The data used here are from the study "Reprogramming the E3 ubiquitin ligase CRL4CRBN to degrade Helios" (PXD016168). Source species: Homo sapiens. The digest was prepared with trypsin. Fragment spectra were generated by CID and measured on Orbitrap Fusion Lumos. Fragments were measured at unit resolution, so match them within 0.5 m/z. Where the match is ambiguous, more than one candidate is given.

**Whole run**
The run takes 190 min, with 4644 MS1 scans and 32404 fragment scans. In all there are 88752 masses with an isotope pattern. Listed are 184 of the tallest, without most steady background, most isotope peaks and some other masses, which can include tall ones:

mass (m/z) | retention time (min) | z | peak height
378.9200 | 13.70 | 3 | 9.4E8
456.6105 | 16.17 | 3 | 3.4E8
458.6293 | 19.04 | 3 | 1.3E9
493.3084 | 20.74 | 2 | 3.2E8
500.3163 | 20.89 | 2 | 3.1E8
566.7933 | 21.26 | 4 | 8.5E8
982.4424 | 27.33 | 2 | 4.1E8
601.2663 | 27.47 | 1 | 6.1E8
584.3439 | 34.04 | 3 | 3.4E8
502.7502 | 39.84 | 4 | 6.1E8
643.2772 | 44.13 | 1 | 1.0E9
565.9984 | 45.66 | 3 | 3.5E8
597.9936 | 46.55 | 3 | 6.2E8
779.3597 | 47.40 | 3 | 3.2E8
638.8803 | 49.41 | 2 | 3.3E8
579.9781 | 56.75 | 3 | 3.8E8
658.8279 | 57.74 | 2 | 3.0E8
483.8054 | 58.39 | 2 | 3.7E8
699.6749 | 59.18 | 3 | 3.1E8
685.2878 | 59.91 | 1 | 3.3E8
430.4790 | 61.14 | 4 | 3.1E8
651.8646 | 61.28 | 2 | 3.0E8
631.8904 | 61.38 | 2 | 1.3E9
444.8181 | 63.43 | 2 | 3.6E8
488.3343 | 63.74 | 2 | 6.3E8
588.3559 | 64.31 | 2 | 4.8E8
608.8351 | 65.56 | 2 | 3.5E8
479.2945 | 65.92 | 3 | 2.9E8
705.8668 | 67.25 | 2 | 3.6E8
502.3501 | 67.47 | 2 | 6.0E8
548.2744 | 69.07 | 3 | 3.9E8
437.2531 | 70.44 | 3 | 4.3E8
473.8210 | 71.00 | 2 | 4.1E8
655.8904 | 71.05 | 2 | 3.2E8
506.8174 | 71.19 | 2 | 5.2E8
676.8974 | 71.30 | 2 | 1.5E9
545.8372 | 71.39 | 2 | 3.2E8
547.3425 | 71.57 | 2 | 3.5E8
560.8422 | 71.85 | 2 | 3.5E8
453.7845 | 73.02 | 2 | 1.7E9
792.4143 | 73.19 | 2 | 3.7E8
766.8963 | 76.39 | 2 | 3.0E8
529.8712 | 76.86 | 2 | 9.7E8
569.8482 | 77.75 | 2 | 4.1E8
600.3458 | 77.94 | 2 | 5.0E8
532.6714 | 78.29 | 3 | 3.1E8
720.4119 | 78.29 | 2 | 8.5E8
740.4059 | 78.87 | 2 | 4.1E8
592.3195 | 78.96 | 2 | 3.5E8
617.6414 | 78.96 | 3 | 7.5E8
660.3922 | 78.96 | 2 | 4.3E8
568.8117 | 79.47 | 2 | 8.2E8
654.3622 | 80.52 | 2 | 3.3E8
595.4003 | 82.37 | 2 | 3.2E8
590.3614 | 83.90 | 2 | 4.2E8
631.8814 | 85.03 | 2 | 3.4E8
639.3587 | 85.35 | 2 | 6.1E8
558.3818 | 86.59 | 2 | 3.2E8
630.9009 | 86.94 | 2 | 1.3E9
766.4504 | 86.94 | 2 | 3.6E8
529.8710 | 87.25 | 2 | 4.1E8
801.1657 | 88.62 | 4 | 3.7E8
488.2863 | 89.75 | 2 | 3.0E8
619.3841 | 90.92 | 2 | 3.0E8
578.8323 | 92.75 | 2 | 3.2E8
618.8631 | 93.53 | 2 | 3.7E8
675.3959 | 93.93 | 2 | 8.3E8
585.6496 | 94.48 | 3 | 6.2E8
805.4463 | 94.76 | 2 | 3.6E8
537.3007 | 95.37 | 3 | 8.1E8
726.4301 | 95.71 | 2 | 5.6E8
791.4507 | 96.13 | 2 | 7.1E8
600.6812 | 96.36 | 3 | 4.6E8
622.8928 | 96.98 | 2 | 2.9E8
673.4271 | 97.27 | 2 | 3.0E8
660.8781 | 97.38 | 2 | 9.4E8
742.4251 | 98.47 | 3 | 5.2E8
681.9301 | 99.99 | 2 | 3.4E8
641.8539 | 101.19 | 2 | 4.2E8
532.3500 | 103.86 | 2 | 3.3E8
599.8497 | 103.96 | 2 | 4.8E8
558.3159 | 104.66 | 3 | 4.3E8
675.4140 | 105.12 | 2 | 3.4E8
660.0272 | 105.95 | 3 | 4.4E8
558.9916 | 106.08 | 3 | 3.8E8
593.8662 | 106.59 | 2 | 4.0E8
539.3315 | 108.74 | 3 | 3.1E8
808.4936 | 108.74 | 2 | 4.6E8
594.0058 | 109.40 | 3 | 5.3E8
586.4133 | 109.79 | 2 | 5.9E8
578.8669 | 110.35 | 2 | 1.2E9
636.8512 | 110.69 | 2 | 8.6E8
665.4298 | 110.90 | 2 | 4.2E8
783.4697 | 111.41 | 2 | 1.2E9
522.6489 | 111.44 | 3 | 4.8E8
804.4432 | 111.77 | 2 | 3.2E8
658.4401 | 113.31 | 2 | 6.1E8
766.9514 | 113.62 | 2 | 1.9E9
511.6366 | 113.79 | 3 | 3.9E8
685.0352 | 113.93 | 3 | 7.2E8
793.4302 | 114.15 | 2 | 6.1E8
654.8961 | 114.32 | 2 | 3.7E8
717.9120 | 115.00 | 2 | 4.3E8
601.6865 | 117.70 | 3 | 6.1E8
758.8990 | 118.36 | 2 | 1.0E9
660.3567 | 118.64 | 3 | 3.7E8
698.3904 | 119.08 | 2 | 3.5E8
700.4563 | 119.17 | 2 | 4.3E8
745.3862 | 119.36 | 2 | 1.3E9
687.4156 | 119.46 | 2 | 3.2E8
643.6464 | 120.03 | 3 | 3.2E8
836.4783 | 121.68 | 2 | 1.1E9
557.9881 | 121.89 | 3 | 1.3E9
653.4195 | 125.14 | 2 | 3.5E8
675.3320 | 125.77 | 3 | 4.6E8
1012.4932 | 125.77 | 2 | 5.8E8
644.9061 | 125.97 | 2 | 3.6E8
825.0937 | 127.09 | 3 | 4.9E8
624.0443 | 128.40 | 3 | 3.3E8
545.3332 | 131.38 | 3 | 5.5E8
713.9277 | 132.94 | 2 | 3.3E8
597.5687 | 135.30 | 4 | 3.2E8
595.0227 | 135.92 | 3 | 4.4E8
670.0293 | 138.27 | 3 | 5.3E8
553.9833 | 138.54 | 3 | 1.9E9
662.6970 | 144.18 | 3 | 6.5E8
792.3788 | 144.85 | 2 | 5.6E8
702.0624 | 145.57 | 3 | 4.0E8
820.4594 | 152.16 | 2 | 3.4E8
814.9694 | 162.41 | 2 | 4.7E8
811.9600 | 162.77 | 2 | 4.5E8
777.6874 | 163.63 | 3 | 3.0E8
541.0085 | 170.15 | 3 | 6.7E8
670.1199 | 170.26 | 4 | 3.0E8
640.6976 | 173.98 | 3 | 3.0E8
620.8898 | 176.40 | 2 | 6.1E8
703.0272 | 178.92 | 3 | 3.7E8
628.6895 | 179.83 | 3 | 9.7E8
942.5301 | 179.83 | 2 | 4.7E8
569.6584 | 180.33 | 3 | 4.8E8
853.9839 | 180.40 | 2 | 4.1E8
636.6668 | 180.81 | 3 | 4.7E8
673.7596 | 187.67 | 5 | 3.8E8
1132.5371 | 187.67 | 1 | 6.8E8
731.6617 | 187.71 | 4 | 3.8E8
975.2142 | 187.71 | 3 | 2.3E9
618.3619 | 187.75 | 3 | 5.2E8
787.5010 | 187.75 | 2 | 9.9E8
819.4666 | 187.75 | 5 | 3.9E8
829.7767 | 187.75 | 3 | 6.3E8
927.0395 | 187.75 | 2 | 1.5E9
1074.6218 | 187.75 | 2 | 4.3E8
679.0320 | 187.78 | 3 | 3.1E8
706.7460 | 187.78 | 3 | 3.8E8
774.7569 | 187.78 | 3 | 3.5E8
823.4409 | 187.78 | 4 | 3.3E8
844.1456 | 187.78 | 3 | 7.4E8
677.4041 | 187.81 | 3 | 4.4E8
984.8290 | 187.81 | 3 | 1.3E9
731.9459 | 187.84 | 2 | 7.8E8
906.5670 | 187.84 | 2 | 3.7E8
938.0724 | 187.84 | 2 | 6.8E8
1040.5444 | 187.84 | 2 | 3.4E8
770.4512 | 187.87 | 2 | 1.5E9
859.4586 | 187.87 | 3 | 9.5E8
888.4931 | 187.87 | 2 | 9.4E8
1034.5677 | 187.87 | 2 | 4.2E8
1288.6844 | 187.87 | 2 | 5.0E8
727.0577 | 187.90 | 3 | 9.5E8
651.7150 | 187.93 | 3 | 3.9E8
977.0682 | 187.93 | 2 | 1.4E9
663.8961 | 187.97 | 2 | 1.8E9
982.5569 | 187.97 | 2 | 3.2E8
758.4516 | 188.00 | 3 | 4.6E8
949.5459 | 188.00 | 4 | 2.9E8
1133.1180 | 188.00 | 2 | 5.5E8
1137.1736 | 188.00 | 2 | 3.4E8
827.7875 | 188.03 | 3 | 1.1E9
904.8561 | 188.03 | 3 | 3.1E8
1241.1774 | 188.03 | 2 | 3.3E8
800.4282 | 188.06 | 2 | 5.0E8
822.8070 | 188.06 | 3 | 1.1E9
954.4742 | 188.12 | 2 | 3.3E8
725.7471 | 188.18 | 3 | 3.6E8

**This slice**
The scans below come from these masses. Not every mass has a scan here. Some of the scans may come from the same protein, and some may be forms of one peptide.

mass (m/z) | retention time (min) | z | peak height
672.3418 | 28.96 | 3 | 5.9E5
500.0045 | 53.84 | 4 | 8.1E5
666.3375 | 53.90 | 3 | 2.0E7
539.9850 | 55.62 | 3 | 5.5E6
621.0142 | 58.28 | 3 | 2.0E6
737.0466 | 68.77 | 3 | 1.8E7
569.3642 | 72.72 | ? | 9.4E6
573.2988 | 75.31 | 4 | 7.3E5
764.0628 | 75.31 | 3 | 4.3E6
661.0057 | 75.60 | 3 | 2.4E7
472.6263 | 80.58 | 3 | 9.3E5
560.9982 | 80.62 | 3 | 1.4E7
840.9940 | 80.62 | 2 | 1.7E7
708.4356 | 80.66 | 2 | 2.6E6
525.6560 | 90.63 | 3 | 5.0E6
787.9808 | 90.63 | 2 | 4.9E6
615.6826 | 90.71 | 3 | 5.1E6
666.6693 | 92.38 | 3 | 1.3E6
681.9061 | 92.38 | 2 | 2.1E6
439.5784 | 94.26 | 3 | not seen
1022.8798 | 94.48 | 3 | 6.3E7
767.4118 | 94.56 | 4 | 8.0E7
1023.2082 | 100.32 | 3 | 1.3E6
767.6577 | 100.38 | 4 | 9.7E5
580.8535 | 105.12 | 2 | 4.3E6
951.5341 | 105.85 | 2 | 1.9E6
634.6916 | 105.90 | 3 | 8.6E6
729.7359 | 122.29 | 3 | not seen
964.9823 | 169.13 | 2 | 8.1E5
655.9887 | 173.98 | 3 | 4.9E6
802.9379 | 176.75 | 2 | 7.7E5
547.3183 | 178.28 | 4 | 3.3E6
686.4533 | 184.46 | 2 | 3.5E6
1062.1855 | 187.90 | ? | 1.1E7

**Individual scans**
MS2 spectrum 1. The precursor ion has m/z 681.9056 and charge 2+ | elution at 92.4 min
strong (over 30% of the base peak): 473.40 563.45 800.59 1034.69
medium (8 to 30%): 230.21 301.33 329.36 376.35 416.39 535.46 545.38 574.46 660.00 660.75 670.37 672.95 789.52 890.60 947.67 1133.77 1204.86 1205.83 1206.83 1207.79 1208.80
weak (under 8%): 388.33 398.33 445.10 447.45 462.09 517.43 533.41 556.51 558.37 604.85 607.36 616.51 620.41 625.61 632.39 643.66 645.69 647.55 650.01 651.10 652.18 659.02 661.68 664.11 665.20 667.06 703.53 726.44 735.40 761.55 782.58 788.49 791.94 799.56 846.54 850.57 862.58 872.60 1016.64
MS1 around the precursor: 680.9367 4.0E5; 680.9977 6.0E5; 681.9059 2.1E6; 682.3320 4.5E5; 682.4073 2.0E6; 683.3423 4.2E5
Best candidate: [TMT6plex]-VSFPETPK[TMT6plex]
Assignment confidence: 99%
Next best: n/a
Fragment ions: {"y1 +K[TMT6plex]": 376.35, "y2 +P": 473.40, "y3 +T": 574.46, "y4 +E": 703.53, "y5 +P": 800.59, "y6 +F": 947.67, "y7 +S": 1034.69, "b1 +[TMT6plex]-V": 329.36, "b2 +S": 416.39, "b3 +F": 563.45, "b5 +PE": 789.52, "b6 +T": 890.60, "y3-H2O": 556.51, "y5-H2O": 782.58, "y7-H2O": 1016.64, "b2-H2O": 398.33, "b3-H2O": 545.38, "b6-H2O": 872.60, "a1": 301.33, "a2": 388.33, "a3": 535.46, "a5": 761.55, "a6": 862.58, "prec-H2O++": 672.95}

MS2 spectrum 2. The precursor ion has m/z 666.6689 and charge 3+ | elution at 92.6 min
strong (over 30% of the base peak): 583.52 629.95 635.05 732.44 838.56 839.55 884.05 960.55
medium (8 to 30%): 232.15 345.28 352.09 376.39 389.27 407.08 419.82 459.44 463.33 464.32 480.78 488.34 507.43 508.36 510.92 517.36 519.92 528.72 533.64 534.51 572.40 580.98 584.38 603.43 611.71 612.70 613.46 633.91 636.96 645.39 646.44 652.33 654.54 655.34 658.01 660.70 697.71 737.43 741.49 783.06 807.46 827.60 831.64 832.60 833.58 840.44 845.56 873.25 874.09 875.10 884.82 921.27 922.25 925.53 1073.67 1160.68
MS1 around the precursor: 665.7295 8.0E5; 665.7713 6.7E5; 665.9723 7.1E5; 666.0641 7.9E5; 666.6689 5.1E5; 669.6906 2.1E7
Best candidate: [TMT6plex]-N[Deamidated]NIC[Carbamidomethyl]LDLSPSHGLDGR
Assignment confidence: 90%
Next best: [TMT6plex]-NN[Deamidated]IC[Carbamidomethyl]LDLSPSHGLDGR - 10%
The doubt is over which residue is modified.
Fragment ions (best match): {"y2 +GR": 232.15, "y5 +GLD": 517.36, "y6 +H": 654.54, "y8 +PS": 838.56, "y8++": 419.82, "y9 +S": 925.53, "y9++": 463.33, "y10++ +L": 519.92, "y12++ +LD": 633.91, "y15++ +NIC[Carbamidomethyl]": 827.60, "b1 +[TMT6plex]-N[Deamidated]": 345.28, "b2 +N": 459.44, "b3 +I": 572.40, "b4 +C[Carbamidomethyl]": 732.44, "b5 +L": 845.56, "b6 +D": 960.55, "b7 +L": 1073.67, "b8 +S": 1160.68, "b8++": 580.98, "b14++": 884.05, "b14-H2O++": 875.10, "y7 or b11++": 741.49}

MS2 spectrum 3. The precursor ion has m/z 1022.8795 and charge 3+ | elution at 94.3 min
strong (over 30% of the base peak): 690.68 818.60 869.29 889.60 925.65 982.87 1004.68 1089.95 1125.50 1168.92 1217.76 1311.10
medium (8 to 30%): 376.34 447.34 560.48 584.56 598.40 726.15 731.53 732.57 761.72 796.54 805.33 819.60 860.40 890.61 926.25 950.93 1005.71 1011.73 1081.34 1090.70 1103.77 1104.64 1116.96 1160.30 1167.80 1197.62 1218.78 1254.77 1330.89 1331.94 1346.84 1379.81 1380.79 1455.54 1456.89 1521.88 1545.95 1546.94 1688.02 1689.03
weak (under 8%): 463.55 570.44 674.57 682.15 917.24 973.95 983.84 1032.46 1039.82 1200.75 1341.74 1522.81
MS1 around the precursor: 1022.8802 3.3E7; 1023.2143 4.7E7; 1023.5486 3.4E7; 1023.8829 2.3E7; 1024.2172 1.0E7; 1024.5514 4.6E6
Best candidate: [TMT6plex]-RPDVVENQPDAASQLNVDASGNLAK[TMT6plex]
Assignment confidence: 99%
Next best: n/a
Fragment ions: {"y1 +K[TMT6plex]": 376.34, "y2 +A": 447.34, "y3 +L": 560.48, "y4 +N": 674.57, "y5 +G": 731.53, "y6 +S": 818.60, "y7 +A": 889.60, "y8 +D": 1004.68, "y9 +V": 1103.77, "y10 +N": 1217.76, "y11 +L": 1330.89, "y13 +SQ": 1545.95, "y15 +AA": 1688.02, "y17++ +PD": 950.93, "b3 +[TMT6plex]-RPD": 598.40, "b5 +VV": 796.54, "b6++ +E": 463.55, "b7 +N": 1039.82, "b8 +Q": 1167.80, "b8++": 584.56, "b10 +PD": 1379.81, "b10++": 690.68, "b11++ +A": 726.15, "b12 +A": 1521.88, "b12++": 761.72, "b13++ +S": 805.33, "b14++ +Q": 869.29, "b16++ +LN": 982.87, "b17++ +V": 1032.46, "b18++ +D": 1089.95, "b19++ +A": 1125.50, "b20++ +S": 1168.92, "b23++ +GNL": 1311.10, "y10-NH3": 1200.75, "a3": 570.44, "b6 or b15++": 925.65, "y5 isotope": 732.57, "y6 isotope": 819.60, "y7 isotope": 890.61, "y8 isotope": 1005.71, "y9 isotope": 1104.64, "y10 isotope": 1218.78, "y11 isotope": 1331.94, "b10 isotope": 1380.79, "b12 isotope": 1522.81, "y13 isotope": 1546.94, "y15 isotope": 1689.03}

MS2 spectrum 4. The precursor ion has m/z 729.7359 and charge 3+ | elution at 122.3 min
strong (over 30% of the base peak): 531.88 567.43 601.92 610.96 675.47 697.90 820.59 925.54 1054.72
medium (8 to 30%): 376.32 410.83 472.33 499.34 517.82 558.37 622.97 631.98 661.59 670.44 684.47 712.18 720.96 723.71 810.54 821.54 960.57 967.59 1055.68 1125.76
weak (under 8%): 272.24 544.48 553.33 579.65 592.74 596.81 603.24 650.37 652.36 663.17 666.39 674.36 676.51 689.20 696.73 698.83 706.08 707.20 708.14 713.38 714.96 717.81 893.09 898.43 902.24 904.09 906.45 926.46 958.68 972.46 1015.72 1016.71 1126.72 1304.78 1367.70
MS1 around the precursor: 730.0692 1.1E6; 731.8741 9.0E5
Best candidate: [TMT6plex]-QNPQIDHASFPPQLLPR
Assignment confidence: 99%
Next best: n/a
Fragment ions: {"y2 +PR": 272.24, "y7": 820.59, "y7++": 410.83, "y8 +F": 967.59, "y9 +S": 1054.72, "y10 +A": 1125.76, "y11++ +H": 631.98, "b2 +[TMT6plex]-QN": 472.33, "b5 +PQI": 810.54, "b6 +D": 925.54, "b7++ +H": 531.88, "b8++ +A": 567.43, "b10 +SF": 1367.70, "b10++": 684.47, "b14++": 902.24, "b15++ +L": 958.68, "y11-H2O++": 622.97, "b8-H2O++": 558.37, "b9-H2O++": 601.92, "b10-H2O++": 675.47, "b14-H2O++": 893.09, "b9++ or y16+++": 610.96, "y7 isotope": 821.54, "b6 isotope": 926.46, "y9 isotope": 1055.68, "y10 isotope": 1126.72}

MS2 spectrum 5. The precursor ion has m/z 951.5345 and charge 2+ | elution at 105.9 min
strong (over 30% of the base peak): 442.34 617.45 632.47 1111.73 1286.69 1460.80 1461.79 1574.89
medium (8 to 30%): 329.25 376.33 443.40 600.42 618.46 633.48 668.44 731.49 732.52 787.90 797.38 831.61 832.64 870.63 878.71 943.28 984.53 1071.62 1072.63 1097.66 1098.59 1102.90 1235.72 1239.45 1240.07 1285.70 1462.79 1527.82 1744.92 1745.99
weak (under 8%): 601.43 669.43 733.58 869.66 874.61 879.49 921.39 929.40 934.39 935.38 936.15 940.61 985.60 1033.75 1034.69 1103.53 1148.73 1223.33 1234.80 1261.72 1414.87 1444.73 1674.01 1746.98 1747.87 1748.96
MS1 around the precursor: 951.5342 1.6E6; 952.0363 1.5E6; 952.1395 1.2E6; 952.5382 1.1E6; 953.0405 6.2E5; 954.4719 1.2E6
Best candidate: [TMT6plex]-VLPESNSDVDQLK[TMT6plex]
Assignment confidence: 99%
Next best: n/a
Fragment ions: {"y1 +K[TMT6plex]": 376.33, "y3 +QL": 617.45, "y4 +D": 732.52, "y5 +V": 831.61, "y7 +SD": 1033.75, "y9 +SN": 1234.80, "y11 +PE": 1460.80, "b1 +[TMT6plex]-V": 329.25, "b2 +L": 442.34, "b4 +PE": 668.44, "b6 +SN": 869.66, "b8 +SD": 1071.62, "b10 +VD": 1285.70, "y3-NH3": 600.42, "b2 isotope": 443.40, "y3-NH3 isotope": 601.43, "y3 isotope": 618.46, "b4 isotope": 669.43, "y4 isotope": 733.58, "y7 isotope": 1034.69}

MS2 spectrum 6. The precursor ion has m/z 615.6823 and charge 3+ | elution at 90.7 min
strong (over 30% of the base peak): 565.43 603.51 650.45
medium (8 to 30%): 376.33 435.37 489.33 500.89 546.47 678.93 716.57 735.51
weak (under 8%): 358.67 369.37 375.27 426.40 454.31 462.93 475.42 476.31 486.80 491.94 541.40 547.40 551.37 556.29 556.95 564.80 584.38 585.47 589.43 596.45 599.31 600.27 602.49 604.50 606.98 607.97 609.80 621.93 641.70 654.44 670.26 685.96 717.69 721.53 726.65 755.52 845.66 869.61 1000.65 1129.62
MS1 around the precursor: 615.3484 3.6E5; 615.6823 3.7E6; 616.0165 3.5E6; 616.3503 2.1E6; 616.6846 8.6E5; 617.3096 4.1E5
Best candidate: [TMT6plex]-SHSITNMEIGGLK[TMT6plex]
Assignment confidence: 99%
Next best: n/a
Fragment ions: {"y1 +K[TMT6plex]": 376.33, "y3 +GL": 546.47, "y4 +G": 603.51, "y5 +I": 716.57, "y6 +E": 845.66, "b4": 654.44, "b5 +T": 755.52, "b6 +N": 869.61, "b6++": 435.37, "b7++ +M": 500.89, "b8 +E": 1129.62, "b8++": 565.43, "b9++ +I": 621.93, "b10++ +G": 650.45, "b11++ +G": 678.93, "b12++ +L": 735.51, "y3 isotope": 547.40, "y4 isotope": 604.50, "y5 isotope": 717.69}

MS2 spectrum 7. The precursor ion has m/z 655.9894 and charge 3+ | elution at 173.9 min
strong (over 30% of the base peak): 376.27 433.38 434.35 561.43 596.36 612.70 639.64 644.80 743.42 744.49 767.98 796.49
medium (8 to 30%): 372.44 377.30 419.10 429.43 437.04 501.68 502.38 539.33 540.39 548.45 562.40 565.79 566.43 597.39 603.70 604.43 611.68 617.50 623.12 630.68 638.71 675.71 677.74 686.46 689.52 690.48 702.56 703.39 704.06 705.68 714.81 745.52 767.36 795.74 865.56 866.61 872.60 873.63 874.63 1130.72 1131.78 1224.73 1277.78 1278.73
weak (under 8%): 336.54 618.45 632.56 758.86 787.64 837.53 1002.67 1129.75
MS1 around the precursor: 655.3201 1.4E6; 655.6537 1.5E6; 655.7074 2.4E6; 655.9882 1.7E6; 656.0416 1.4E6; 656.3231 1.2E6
Best candidate: unidentified

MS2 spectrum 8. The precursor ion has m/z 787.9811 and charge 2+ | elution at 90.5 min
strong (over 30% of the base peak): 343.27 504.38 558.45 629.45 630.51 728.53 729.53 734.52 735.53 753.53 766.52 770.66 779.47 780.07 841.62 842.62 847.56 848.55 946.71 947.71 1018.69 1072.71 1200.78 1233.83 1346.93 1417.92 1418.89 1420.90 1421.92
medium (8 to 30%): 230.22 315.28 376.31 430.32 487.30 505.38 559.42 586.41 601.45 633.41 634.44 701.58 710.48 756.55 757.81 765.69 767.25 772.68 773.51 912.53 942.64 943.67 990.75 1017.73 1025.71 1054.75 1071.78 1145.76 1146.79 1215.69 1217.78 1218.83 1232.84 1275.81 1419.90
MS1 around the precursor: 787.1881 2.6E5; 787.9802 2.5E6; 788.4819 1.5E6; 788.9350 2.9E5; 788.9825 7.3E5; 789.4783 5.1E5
Best candidate: [TMT6plex]-LSQAVLTEQK[TMT6plex]
Assignment confidence: 99%
Next best: n/a
Fragment ions: {"y1 +K[TMT6plex]": 376.31, "y2 +Q": 504.38, "y3 +E": 633.41, "y4 +T": 734.52, "y5 +L": 847.56, "y6 +V": 946.71, "y7 +A": 1017.73, "y8 +Q": 1145.76, "y9 +S": 1232.84, "b1 +[TMT6plex]-L": 343.27, "b2 +S": 430.32, "b3 +Q": 558.45, "b4 +A": 629.45, "b5 +V": 728.53, "b6 +L": 841.62, "b7 +T": 942.64, "b8 +E": 1071.78, "y2-NH3": 487.30, "y9-NH3": 1215.69, "b5-H2O": 710.48, "b8-NH3": 1054.75, "a1": 315.28, "a4": 601.45}

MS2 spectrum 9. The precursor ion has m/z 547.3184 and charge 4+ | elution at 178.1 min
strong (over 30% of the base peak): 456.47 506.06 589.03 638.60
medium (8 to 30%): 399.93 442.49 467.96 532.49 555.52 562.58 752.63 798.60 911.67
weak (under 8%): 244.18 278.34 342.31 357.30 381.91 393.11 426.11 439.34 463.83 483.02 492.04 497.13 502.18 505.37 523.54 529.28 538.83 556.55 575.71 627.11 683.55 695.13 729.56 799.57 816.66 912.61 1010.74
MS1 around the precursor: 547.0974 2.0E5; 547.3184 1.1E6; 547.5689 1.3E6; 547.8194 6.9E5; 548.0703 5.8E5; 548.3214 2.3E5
Best candidate: [TMT6plex]-VLIQDLVLEGDLSHIHR
Assignment confidence: 99%
Next best: n/a
Fragment ions: {"y8++": 467.96, "y9++ +E": 532.49, "y10++ +L": 589.03, "y10+++": 393.11, "y11++ +V": 638.60, "y11+++": 426.11, "y12++ +L": 695.13, "y12+++": 463.83, "y13++ +D": 752.63, "y13+++": 502.18, "y14++ +Q": 816.66, "b2 +[TMT6plex]-VL": 442.49, "b3 +I": 555.52, "b4 +Q": 683.55, "b4++": 342.31, "b5 +D": 798.60, "b5++": 399.93, "b6 +L": 911.67, "b6++": 456.47, "b7 +V": 1010.74, "b7++": 506.06, "b8++ +L": 562.58, "b9++ +E": 627.11, "y9-H2O++": 523.54, "b3 isotope": 556.55, "b5 isotope": 799.57, "b6 isotope": 912.61}

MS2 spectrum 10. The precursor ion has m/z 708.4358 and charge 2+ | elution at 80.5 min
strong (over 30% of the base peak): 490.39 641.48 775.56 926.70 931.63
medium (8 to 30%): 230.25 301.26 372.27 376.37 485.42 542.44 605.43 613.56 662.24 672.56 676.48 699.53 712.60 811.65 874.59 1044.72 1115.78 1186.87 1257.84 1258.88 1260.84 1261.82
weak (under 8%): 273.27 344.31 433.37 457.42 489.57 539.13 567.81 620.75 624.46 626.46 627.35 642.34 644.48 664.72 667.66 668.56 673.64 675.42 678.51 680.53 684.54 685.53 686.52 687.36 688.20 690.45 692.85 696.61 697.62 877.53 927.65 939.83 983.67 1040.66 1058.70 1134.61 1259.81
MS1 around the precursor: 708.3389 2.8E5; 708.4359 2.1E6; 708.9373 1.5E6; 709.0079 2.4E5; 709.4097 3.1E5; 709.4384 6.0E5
Best candidate: [TMT6plex]-AALGVAVDGGK[TMT6plex]
Assignment confidence: 99%
Next best: n/a
Fragment ions: {"y1 +K[TMT6plex]": 376.37, "y2 +G": 433.37, "y3 +G": 490.39, "y4 +D": 605.43, "y6 +AV": 775.56, "y7 +V": 874.59, "y8 +G": 931.63, "y9 +L": 1044.72, "y10 +A": 1115.78, "b1 +[TMT6plex]-A": 301.26, "b2 +A": 372.27, "b3 +L": 485.42, "b4 +G": 542.44, "b5 +V": 641.48, "b6 +A": 712.60, "b7 +V": 811.65, "b8 +D": 926.70, "b9 +G": 983.67, "b10 +G": 1040.66, "a1": 273.27, "a2": 344.31, "a3": 457.42, "a6": 684.54, "prec-H2O++": 699.53, "b5 isotope": 642.34, "b8 isotope": 927.65}

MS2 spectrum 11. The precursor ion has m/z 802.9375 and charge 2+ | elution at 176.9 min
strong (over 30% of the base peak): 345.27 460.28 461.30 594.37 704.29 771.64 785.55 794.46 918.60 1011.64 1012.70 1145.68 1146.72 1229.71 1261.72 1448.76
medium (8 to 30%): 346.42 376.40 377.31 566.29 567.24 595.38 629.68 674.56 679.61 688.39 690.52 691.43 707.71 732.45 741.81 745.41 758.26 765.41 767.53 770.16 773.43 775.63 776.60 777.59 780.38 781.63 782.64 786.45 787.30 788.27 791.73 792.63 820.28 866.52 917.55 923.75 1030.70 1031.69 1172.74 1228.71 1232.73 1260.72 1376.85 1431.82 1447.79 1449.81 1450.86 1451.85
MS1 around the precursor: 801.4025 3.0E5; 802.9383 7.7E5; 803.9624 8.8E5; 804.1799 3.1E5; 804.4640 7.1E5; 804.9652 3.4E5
Best candidate: [TMT6plex]-FGC[Carbamidomethyl]PLLLDDVAR
Assignment confidence: 99%
Next best: n/a
Fragment ions: {"y3 +VAR": 345.27, "y4 +D": 460.28, "y6 +LD": 688.39, "y9 +PLL": 1011.64, "y11 +GC[Carbamidomethyl]": 1228.71, "b1 +[TMT6plex]-F": 377.31, "b3 +GC[Carbamidomethyl]": 594.37, "b4 +P": 691.43, "b6 +LL": 917.55, "b7 +L": 1030.70, "b8 +D": 1145.68, "b9 +D": 1260.72, "b7-H2O": 1012.70, "a3": 566.29, "a9": 1232.73, "b3 isotope": 595.38}

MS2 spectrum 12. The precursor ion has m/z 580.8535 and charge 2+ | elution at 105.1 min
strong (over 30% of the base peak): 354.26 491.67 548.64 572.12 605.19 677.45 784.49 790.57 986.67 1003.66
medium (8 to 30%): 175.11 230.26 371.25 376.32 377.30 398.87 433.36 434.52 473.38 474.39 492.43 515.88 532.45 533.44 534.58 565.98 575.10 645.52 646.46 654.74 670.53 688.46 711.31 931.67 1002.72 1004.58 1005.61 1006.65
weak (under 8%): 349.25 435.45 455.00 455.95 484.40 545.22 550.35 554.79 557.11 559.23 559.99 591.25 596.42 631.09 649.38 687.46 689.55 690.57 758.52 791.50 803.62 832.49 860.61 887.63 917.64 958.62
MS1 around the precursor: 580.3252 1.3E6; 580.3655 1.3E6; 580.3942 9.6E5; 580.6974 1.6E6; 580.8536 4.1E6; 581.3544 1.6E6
Best candidate: [TMT6plex]-FNSVIPVR
Assignment confidence: 98%
Next best: n/a
Fragment ions: {"y1 +R": 175.11, "y3 +PV": 371.25, "y4 +I": 484.40, "y6 +SV": 670.53, "y7 +N": 784.49, "b1 +[TMT6plex]-F": 377.30, "b4 +NSV": 677.45, "b5 +I": 790.57, "b6 +P": 887.63, "b7 +V": 986.67, "y3-NH3": 354.26, "b2-H2O": 473.38, "a1": 349.25, "a3": 550.35, "a4": 649.38, "a7": 958.62, "prec-H2O++": 572.12, "b5 isotope": 791.50}

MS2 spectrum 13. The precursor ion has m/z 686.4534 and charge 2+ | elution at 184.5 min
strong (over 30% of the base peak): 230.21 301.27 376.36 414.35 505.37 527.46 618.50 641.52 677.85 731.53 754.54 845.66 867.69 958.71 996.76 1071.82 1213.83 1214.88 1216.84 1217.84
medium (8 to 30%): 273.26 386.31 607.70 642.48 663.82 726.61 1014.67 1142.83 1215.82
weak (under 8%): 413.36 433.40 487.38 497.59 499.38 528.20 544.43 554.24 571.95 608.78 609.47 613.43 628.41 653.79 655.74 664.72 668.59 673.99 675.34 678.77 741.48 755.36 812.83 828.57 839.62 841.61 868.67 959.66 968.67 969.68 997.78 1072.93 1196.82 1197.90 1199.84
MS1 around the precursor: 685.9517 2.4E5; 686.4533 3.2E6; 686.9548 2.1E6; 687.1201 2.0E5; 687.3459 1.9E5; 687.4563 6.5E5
Best candidate: [TMT6plex]-AILNILEK[TMT6plex]
Assignment confidence: 99%
Next best: n/a
Fragment ions: {"y1 +K[TMT6plex]": 376.36, "y2 +E": 505.37, "y3 +L": 618.50, "y4 +I": 731.53, "y5 +N": 845.66, "y6 +L": 958.71, "y7 +I": 1071.82, "b1 +[TMT6plex]-A": 301.27, "b2 +I": 414.35, "b3 +L": 527.46, "b4 +N": 641.52, "b5 +I": 754.54, "b6 +L": 867.69, "b7 +E": 996.76, "y2-H2O": 487.38, "y5-NH3": 828.57, "a1": 273.26, "a2": 386.31, "a3": 499.38, "a5": 726.61, "a7": 968.67, "prec-H2O++": 677.85, "b4 isotope": 642.48, "b5 isotope": 755.36, "b6 isotope": 868.67, "y6 isotope": 959.66, "b7 isotope": 997.78, "y7 isotope": 1072.93}

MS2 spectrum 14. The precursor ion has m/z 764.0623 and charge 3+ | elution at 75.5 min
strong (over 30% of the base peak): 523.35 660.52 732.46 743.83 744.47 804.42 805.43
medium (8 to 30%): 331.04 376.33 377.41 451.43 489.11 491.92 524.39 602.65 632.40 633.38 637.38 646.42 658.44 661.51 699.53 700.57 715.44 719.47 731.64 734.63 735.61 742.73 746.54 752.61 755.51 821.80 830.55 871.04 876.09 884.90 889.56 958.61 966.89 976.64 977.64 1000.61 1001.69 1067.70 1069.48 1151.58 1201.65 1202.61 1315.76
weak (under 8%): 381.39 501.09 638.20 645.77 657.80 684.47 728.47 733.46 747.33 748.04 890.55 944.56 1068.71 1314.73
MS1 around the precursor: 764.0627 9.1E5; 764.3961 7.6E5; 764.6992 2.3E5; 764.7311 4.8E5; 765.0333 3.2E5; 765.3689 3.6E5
Best candidate: [TMT6plex]-ETGDGDPVSNISQTHFK[TMT6plex]
Assignment confidence: 99%
Next best: n/a
Fragment ions: {"y1 +K[TMT6plex]": 376.33, "y2 +F": 523.35, "y3 +H": 660.52, "y4++ +T": 381.39, "y5 +Q": 889.56, "y6 +S": 976.64, "y8++ +NI": 602.65, "y9++ +S": 645.77, "y11++ +PV": 743.83, "y16++": 966.89, "b4": 632.40, "b6 +GD": 804.42, "b8 +PV": 1000.61, "b8++": 501.09, "b10 +SN": 1201.65, "b11 +I": 1314.73, "b11++": 657.80, "b8-H2O++": 491.92, "y1 isotope": 377.41, "y2 isotope": 524.39, "b4 isotope": 633.38, "y3 isotope": 661.51, "b6 isotope": 805.43, "y5 isotope": 890.55, "b8 isotope": 1001.69}

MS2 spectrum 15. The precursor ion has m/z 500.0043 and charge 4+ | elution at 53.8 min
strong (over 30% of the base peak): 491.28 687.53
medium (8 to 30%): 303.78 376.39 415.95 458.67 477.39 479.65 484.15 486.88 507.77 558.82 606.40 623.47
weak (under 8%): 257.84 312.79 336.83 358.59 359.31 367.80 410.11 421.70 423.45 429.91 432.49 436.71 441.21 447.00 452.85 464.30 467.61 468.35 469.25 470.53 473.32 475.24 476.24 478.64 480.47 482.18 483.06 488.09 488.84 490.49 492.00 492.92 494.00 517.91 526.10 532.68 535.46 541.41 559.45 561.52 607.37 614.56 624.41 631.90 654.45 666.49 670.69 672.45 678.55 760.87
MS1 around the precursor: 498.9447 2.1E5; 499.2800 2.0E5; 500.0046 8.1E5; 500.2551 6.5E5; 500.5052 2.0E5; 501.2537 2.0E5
Best candidate: [TMT6plex]-GTFHWSGNEQM[Oxidation]TK[TMT6plex]
Assignment confidence: 99%
Next best: n/a
Fragment ions: {"y1 +K[TMT6plex]": 376.39, "y2 +T": 477.39, "b3 +[TMT6plex]-GTF": 535.46, "b4 +H": 672.45, "b6++ +WS": 473.32, "b8++ +GN": 558.82, "b9++ +E": 623.47, "b10++ +Q": 687.53, "b11++ +M[Oxidation]": 760.87, "y3-H2O": 606.40, "y3-H2O isotope": 607.37}

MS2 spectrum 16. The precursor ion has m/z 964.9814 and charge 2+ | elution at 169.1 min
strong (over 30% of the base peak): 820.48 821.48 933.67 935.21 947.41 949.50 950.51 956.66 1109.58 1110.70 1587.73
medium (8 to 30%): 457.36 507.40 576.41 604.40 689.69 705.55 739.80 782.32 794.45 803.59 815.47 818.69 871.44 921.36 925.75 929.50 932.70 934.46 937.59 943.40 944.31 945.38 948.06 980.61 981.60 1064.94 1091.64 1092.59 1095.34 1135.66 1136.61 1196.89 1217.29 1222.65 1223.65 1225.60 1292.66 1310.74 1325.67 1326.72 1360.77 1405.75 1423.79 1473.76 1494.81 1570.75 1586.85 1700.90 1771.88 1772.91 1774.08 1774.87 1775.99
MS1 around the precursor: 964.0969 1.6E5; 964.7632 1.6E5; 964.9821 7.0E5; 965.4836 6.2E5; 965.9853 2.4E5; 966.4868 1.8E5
Best candidate: [TMT6plex]-LNFTDEWSSIASSSR
Assignment confidence: 99%
Next best: n/a
Fragment ions: {"y5": 507.40, "y8 +SSI": 794.45, "y9 +W": 980.61, "y10 +E": 1109.58, "y12 +TD": 1325.67, "y14 +NF": 1586.85, "b2 +[TMT6plex]-LN": 457.36, "b3 +F": 604.40, "b4 +T": 705.55, "b5 +D": 820.48, "b6 +E": 949.50, "b7 +W": 1135.66, "b8 +S": 1222.65, "b5-NH3": 803.59, "b9-NH3": 1292.66, "b10-NH3": 1405.75, "a3": 576.41, "b6 isotope": 950.51}

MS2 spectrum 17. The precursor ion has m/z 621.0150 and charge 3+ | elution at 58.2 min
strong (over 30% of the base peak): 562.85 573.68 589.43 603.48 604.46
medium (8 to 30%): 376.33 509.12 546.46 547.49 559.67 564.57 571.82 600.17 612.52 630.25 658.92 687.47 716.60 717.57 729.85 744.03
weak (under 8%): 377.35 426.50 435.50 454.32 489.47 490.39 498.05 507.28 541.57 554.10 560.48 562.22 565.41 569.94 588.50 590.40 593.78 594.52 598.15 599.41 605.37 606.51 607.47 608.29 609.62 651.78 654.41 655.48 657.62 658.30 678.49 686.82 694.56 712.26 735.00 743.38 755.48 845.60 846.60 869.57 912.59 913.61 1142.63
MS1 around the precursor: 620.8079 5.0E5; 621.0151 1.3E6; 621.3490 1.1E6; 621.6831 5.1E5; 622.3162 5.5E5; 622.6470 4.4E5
Against scan 6, the neutral mass is about 16.00 Da heavier. Recurring here: scan 6's b5, b6, b6++, y1, y3, y4, y5 and y6. Moved by the same mass, divided by the ion's charge: scan 6's b7++ to 509.12, b8++ to 573.68, b9++ to 630.25.
Best candidate: [TMT6plex]-SHSITNM[Oxidation]EIGGLK[TMT6plex]
Assignment confidence: 99%
Next best: n/a
Fragment ions: {"y1 +K[TMT6plex]": 376.33, "y2 +L": 489.47, "y3 +G": 546.46, "y4 +G": 603.48, "y5 +I": 716.60, "y6 +E": 845.60, "b2 +[TMT6plex]-SH": 454.32, "b4 +SI": 654.41, "b5 +T": 755.48, "b6 +N": 869.57, "b6++": 435.50, "b7++ +M[Oxidation]": 509.12, "b8++ +E": 573.68, "b9++ +I": 630.25, "b8-H2O++": 564.57, "y1 isotope": 377.35}

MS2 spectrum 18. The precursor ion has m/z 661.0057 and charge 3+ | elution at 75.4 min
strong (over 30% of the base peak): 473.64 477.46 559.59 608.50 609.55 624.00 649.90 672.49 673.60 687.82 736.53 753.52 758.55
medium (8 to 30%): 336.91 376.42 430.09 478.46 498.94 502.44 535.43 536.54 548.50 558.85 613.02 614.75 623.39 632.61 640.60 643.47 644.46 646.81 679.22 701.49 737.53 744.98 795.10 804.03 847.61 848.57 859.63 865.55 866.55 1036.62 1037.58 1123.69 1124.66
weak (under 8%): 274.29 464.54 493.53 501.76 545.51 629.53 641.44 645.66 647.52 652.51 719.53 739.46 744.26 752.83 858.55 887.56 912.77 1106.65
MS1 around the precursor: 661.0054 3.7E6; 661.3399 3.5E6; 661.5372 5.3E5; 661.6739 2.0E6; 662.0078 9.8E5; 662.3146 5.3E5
Against scan 15, this peptide measures about 15.99 Da lighter. The peaks in common include that scan's b3, b4, b6++, b8++, b9++, b10++, y1 and y2. Shifted by that mass, divided by the ion's charge: that scan's b11++ to 752.83.
Best candidate: [TMT6plex]-GTFHWSGNEQMTK[TMT6plex]
Assignment confidence: 99%
Next best: n/a
Fragment ions: {"y1 +K[TMT6plex]": 376.42, "y2 +T": 477.46, "y3 +M": 608.50, "y4 +Q": 736.53, "y5 +E": 865.55, "y7 +GN": 1036.62, "y8 +S": 1123.69, "b3 +[TMT6plex]-GTF": 535.43, "b4 +H": 672.49, "b4++": 336.91, "b5 +W": 858.55, "b5++": 430.09, "b6++ +S": 473.64, "b7++ +G": 501.76, "b8++ +N": 558.85, "b9++ +E": 623.39, "b10++ +Q": 687.82, "b11++ +M": 752.83, "y4-NH3": 719.53, "y5-H2O": 847.61, "y8-NH3": 1106.65, "b6-H2O++": 464.54, "a4": 644.46, "y2 isotope": 478.46, "y4 isotope": 737.53}

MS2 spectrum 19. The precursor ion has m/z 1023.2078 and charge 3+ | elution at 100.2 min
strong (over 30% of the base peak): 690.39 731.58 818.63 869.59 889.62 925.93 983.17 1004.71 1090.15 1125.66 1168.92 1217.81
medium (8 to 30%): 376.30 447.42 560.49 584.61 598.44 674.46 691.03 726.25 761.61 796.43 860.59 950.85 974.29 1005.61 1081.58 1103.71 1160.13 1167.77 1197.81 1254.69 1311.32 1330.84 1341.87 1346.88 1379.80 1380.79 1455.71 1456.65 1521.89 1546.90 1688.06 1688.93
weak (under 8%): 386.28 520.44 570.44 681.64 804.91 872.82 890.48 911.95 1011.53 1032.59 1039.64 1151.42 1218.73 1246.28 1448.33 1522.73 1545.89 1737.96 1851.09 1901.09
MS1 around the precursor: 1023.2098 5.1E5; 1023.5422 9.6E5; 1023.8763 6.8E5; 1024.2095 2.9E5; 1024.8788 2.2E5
Relative to scan 3, the neutral mass is about 0.98 Da heavier. Shared peaks include that scan's y5, y6, y7, y8, y9, y10, y11 and y17++.
Best candidate: [TMT6plex]-RPDVVENQPDAASQ[Deamidated]LNVDASGNLAK[TMT6plex]
Assignment confidence: 95%
Next best: n/a
Fragment ions: {"y1 +K[TMT6plex]": 376.30, "y2 +A": 447.42, "y3 +L": 560.49, "y4 +N": 674.46, "y5 +G": 731.58, "y6 +S": 818.63, "y7 +A": 889.62, "y8 +D": 1004.71, "y9 +V": 1103.71, "y10 +N": 1217.81, "y11 +L": 1330.84, "y13 +SQ[Deamidated]": 1546.90, "y15 +AA": 1688.93, "y17 +PD": 1901.09, "y17++": 950.85, "y24++": 1341.87, "b1 +[TMT6plex]-R": 386.28, "b3 +PD": 598.44, "b7": 1039.64, "b7++": 520.44, "b8 +Q": 1167.77, "b8++": 584.61, "b10 +PD": 1379.80, "b10++": 690.39, "b11++ +A": 726.25, "b12 +A": 1521.89, "b12++": 761.61, "b13++ +S": 804.91, "b14 +Q[Deamidated]": 1737.96, "b14++": 869.59, "b15 +L": 1851.09, "b15++": 925.93, "b16++ +N": 983.17, "b17++ +V": 1032.59, "b18++ +D": 1090.15, "b19++ +A": 1125.66, "b20++ +S": 1168.92, "b21++ +G": 1197.81, "b22++ +N": 1254.69, "b23++ +L": 1311.32, "b24++ +A": 1346.88, "b14-H2O++": 860.59, "b16-H2O++": 974.29, "b20-H2O++": 1160.13, "a3": 570.44, "y7 isotope": 890.48, "y8 isotope": 1005.61, "y10 isotope": 1218.73, "b12 isotope": 1522.73}

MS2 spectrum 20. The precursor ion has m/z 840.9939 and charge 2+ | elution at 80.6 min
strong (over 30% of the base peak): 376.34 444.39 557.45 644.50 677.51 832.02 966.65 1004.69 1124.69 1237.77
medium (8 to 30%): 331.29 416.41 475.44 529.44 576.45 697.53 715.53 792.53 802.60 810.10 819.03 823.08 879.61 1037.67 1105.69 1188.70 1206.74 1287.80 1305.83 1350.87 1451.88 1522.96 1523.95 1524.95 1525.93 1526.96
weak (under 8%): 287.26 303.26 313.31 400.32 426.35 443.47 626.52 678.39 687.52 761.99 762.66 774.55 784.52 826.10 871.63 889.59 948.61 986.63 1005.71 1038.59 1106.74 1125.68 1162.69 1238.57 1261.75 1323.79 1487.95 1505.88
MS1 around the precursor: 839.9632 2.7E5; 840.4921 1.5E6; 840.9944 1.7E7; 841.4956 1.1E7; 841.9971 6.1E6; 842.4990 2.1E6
Best candidate: [TMT6plex]-TLISASSDTTVK[TMT6plex]
Assignment confidence: 99%
Next best: n/a
Fragment ions: {"y1 +K[TMT6plex]": 376.34, "y2 +V": 475.44, "y3 +T": 576.45, "y4 +T": 677.51, "y5 +D": 792.53, "y6 +S": 879.61, "y7 +S": 966.65, "y8 +A": 1037.67, "y9 +S": 1124.69, "y10 +I": 1237.77, "y11 +L": 1350.87, "b1 +[TMT6plex]-T": 331.29, "b2 +L": 444.39, "b3 +I": 557.45, "b4 +S": 644.50, "b5 +A": 715.53, "b6 +S": 802.60, "b7 +S": 889.59, "b8 +D": 1004.69, "b9 +T": 1105.69, "b10 +T": 1206.74, "b11 +V": 1305.83, "y7-H2O": 948.61, "b2-H2O": 426.35, "b4-H2O": 626.52, "b5-H2O": 697.53, "b6-H2O": 784.52, "b7-H2O": 871.63, "b8-H2O": 986.63, "b10-H2O": 1188.70, "b11-H2O": 1287.80, "a1": 303.26, "a2": 416.41, "a3": 529.44, "a5": 687.52, "prec-H2O++": 832.02, "y4 isotope": 678.39, "b8 isotope": 1005.71, "y8 isotope": 1038.59, "y9 isotope": 1125.68}

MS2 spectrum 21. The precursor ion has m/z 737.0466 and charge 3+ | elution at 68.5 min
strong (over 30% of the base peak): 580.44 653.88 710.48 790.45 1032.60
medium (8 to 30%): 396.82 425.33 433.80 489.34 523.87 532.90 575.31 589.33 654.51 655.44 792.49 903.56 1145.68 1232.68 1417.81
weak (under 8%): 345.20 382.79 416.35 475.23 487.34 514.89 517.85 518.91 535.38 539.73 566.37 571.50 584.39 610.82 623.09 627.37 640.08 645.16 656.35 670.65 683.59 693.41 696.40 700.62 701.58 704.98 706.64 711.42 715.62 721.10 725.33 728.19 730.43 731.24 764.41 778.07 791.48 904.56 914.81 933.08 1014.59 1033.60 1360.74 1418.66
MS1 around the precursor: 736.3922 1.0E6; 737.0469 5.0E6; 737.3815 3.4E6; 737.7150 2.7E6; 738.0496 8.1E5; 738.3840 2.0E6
Best candidate: [TMT6plex]-DAAPAHGQSIEIPSAC[Carbamidomethyl]ISR
Assignment confidence: 99%
Next best: n/a
Fragment ions: {"y4": 535.38, "y6 +SA": 693.41, "y7 +P": 790.45, "y8 +I": 903.56, "y9 +E": 1032.60, "y10 +I": 1145.68, "y11 +S": 1232.68, "y12 +Q": 1360.74, "y13 +G": 1417.81, "y14++ +H": 778.07, "y16+++ +PA": 575.31, "b1 +[TMT6plex]-D": 345.20, "b2 +A": 416.35, "b3 +A": 487.34, "b4 +P": 584.39, "b5 +A": 655.44, "b6 +H": 792.49, "b6++": 396.82, "b7++ +G": 425.33, "b8++ +Q": 489.34, "b9++ +S": 532.90, "b11++ +IE": 653.88, "b12++ +I": 710.48, "y9-H2O": 1014.59, "b4-H2O": 566.37, "b9-H2O++": 523.87, "b10-H2O++": 580.44, "b10++ or y5-NH3": 589.33, "b5 isotope": 656.35, "y7 isotope": 791.48, "y8 isotope": 904.56, "y9 isotope": 1033.60, "y13 isotope": 1418.66}

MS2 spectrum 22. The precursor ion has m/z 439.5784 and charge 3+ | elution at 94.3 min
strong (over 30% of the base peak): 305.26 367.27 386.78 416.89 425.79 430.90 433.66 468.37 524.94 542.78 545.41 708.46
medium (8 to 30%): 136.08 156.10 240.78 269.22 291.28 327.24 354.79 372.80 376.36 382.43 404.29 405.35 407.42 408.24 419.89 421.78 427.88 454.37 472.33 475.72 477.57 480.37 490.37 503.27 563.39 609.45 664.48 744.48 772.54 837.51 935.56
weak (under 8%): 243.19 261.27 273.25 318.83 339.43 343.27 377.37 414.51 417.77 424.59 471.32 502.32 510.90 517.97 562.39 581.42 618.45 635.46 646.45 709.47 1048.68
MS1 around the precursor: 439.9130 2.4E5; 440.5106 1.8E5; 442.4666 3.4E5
Best candidate: [TMT6plex]-HLEYYLLH
Assignment confidence: 99%
Next best: n/a
Fragment ions: {"y1 +H": 156.10, "y2 +L": 269.22, "y3 +L": 382.43, "y4 +Y": 545.41, "y4++": 273.25, "y5 +Y": 708.46, "y5++": 354.79, "y6 +E": 837.51, "y7++ +L": 475.72, "b1 +[TMT6plex]-H": 367.27, "b2 +L": 480.37, "b2++": 240.78, "b3 +E": 609.45, "b3++": 305.26, "b4 +Y": 772.54, "b4++": 386.78, "b5 +Y": 935.56, "b5++": 468.37, "b6 +L": 1048.68, "b6++": 524.94, "a1": 339.43, "prec-H2O+++": 433.66, "immonium Y": 136.08, "y5 isotope": 709.47}

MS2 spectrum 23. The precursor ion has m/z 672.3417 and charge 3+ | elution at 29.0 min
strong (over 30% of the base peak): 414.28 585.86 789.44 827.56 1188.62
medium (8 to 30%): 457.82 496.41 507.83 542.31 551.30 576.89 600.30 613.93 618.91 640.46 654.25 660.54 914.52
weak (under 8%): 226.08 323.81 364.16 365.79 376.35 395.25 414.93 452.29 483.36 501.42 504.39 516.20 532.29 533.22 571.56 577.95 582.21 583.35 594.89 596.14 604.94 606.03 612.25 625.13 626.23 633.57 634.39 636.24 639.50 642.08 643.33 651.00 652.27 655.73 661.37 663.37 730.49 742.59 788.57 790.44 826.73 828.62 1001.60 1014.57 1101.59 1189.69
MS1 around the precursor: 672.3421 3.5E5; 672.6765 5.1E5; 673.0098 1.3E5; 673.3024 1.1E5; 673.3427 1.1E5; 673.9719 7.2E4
Best candidate: [TMT6plex]-AAC[Carbamidomethyl]PC[Carbamidomethyl]PQSSPPEQK[TMT6plex]
Assignment confidence: 99%
Next best: n/a
Fragment ions: {"y1 +K[TMT6plex]": 376.35, "y3 +EQ": 633.57, "y4 +P": 730.49, "y4++": 365.79, "y5 +P": 827.56, "y5++": 414.28, "y6 +S": 914.52, "y6++": 457.82, "y7 +S": 1001.60, "y7++": 501.42, "y9++ +PQ": 613.93, "y11++ +PC[Carbamidomethyl]": 742.59, "b3 +[TMT6plex]-AAC[Carbamidomethyl]": 532.29, "b5 +PC[Carbamidomethyl]": 789.44, "b7 +PQ": 1014.57, "b7++": 507.83, "b8 +S": 1101.59, "b8++": 551.30, "b9 +S": 1188.62, "b9++": 594.89, "b10++ +P": 643.33, "b8-H2O++": 542.31, "b9-H2O++": 585.86, "b10-H2O++": 634.39, "b3 isotope": 533.22, "b5 isotope": 790.44, "y5 isotope": 828.62, "b9 isotope": 1189.69}

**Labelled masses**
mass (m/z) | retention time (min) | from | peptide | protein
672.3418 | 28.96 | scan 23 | [TMT6plex]-AAC[Carbamidomethyl]PC[Carbamidomethyl]PQSSPPEQK[TMT6plex] | PRR14L
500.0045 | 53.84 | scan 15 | [TMT6plex]-GTFHWSGNEQM[Oxidation]TK[TMT6plex] | MAT2B
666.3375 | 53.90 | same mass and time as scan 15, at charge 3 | [TMT6plex]-GTFHWSGNEQM[Oxidation]TK[TMT6plex] | MAT2B
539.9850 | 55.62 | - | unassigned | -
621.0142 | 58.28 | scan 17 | [TMT6plex]-SHSITNM[Oxidation]EIGGLK[TMT6plex] | ERBIN
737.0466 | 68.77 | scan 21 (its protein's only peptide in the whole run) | [TMT6plex]-DAAPAHGQSIEIPSAC[Carbamidomethyl]ISR | PHRF1 (rests on one peptide)
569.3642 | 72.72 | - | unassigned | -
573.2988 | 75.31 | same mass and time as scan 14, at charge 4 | [TMT6plex]-ETGDGDPVSNISQTHFK[TMT6plex] | PRR14L
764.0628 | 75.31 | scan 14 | [TMT6plex]-ETGDGDPVSNISQTHFK[TMT6plex] | PRR14L
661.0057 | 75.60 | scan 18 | [TMT6plex]-GTFHWSGNEQMTK[TMT6plex] | MAT2B
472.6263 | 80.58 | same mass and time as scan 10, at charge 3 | [TMT6plex]-AALGVAVDGGK[TMT6plex] | PFAS
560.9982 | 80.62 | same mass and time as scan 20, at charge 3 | [TMT6plex]-TLISASSDTTVK[TMT6plex] | WDR48
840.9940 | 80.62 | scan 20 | [TMT6plex]-TLISASSDTTVK[TMT6plex] | WDR48
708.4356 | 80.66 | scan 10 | [TMT6plex]-AALGVAVDGGK[TMT6plex] | PFAS
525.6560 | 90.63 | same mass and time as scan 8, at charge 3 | [TMT6plex]-LSQAVLTEQK[TMT6plex] | NUP205
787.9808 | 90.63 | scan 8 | [TMT6plex]-LSQAVLTEQK[TMT6plex] | NUP205
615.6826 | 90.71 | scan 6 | [TMT6plex]-SHSITNMEIGGLK[TMT6plex] | ERBIN
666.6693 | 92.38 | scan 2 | [TMT6plex]-N[Deamidated]NIC[Carbamidomethyl]LDLSPSHGLDGR (site uncertain) | NBEAL2
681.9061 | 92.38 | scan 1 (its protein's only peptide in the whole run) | [TMT6plex]-VSFPETPK[TMT6plex] | HOXC10 (rests on one peptide)
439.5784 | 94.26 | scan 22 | [TMT6plex]-HLEYYLLH | NUP205
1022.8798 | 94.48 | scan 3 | [TMT6plex]-RPDVVENQPDAASQLNVDASGNLAK[TMT6plex] | MAT2B
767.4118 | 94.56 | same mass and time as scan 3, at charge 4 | [TMT6plex]-RPDVVENQPDAASQLNVDASGNLAK[TMT6plex] | MAT2B
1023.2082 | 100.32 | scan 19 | [TMT6plex]-RPDVVENQPDAASQ[Deamidated]LNVDASGNLAK[TMT6plex] | MAT2B
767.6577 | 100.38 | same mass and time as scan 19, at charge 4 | [TMT6plex]-RPDVVENQPDAASQ[Deamidated]LNVDASGNLAK[TMT6plex] | MAT2B
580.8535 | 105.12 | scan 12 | [TMT6plex]-FNSVIPVR | POT1
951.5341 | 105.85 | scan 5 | [TMT6plex]-VLPESNSDVDQLK[TMT6plex] | POT1
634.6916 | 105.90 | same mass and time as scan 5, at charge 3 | [TMT6plex]-VLPESNSDVDQLK[TMT6plex] | POT1
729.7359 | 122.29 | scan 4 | [TMT6plex]-QNPQIDHASFPPQLLPR | ERBIN
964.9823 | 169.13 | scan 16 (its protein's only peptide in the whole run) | [TMT6plex]-LNFTDEWSSIASSSR | DCAF6 (rests on one peptide)
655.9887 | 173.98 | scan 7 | unassigned | -
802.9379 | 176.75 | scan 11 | [TMT6plex]-FGC[Carbamidomethyl]PLLLDDVAR | PFAS
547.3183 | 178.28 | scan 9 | [TMT6plex]-VLIQDLVLEGDLSHIHR | POT1
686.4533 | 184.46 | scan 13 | [TMT6plex]-AILNILEK[TMT6plex] | NUP205
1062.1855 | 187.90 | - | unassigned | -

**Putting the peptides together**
- Scans 3, 15, 18 and 19: 2 peptides of Methionine adenosyltransferase 2 subunit beta (MAT2B, Q9NZL9). These scans cover residues 98-122 and 246-258 of its 334 residues.
- Scans 4, 6 and 17: 2 peptides of Erbin (ERBIN, Q96RT1). These scans cover residues 870-882 and 996-1012 of its 1412 residues.
- Scans 5, 9 and 12: 3 peptides of Protection of telomeres protein 1 (POT1, Q9NUX5). These scans cover residues 196-212, 277-289 and 470-477 of its 634 residues.
- Scans 8, 13 and 22: 3 peptides of Nuclear pore complex protein Nup205 (NUP205, Q92621). These scans cover residues 1035-1042, 1346-1355 and 1907-1914 of its 2012 residues.
- Scans 10 and 11: 2 peptides of Phosphoribosylformylglycinamidine synthase (PFAS, O15067). These scans cover residues 64-75 and 793-803 of its 1338 residues.
- Scans 14 and 23: 2 peptides of Protein PRR14L (PRR14L, Q5THK1). These scans cover residues 1362-1378 and 1986-1999 of its 2151 residues.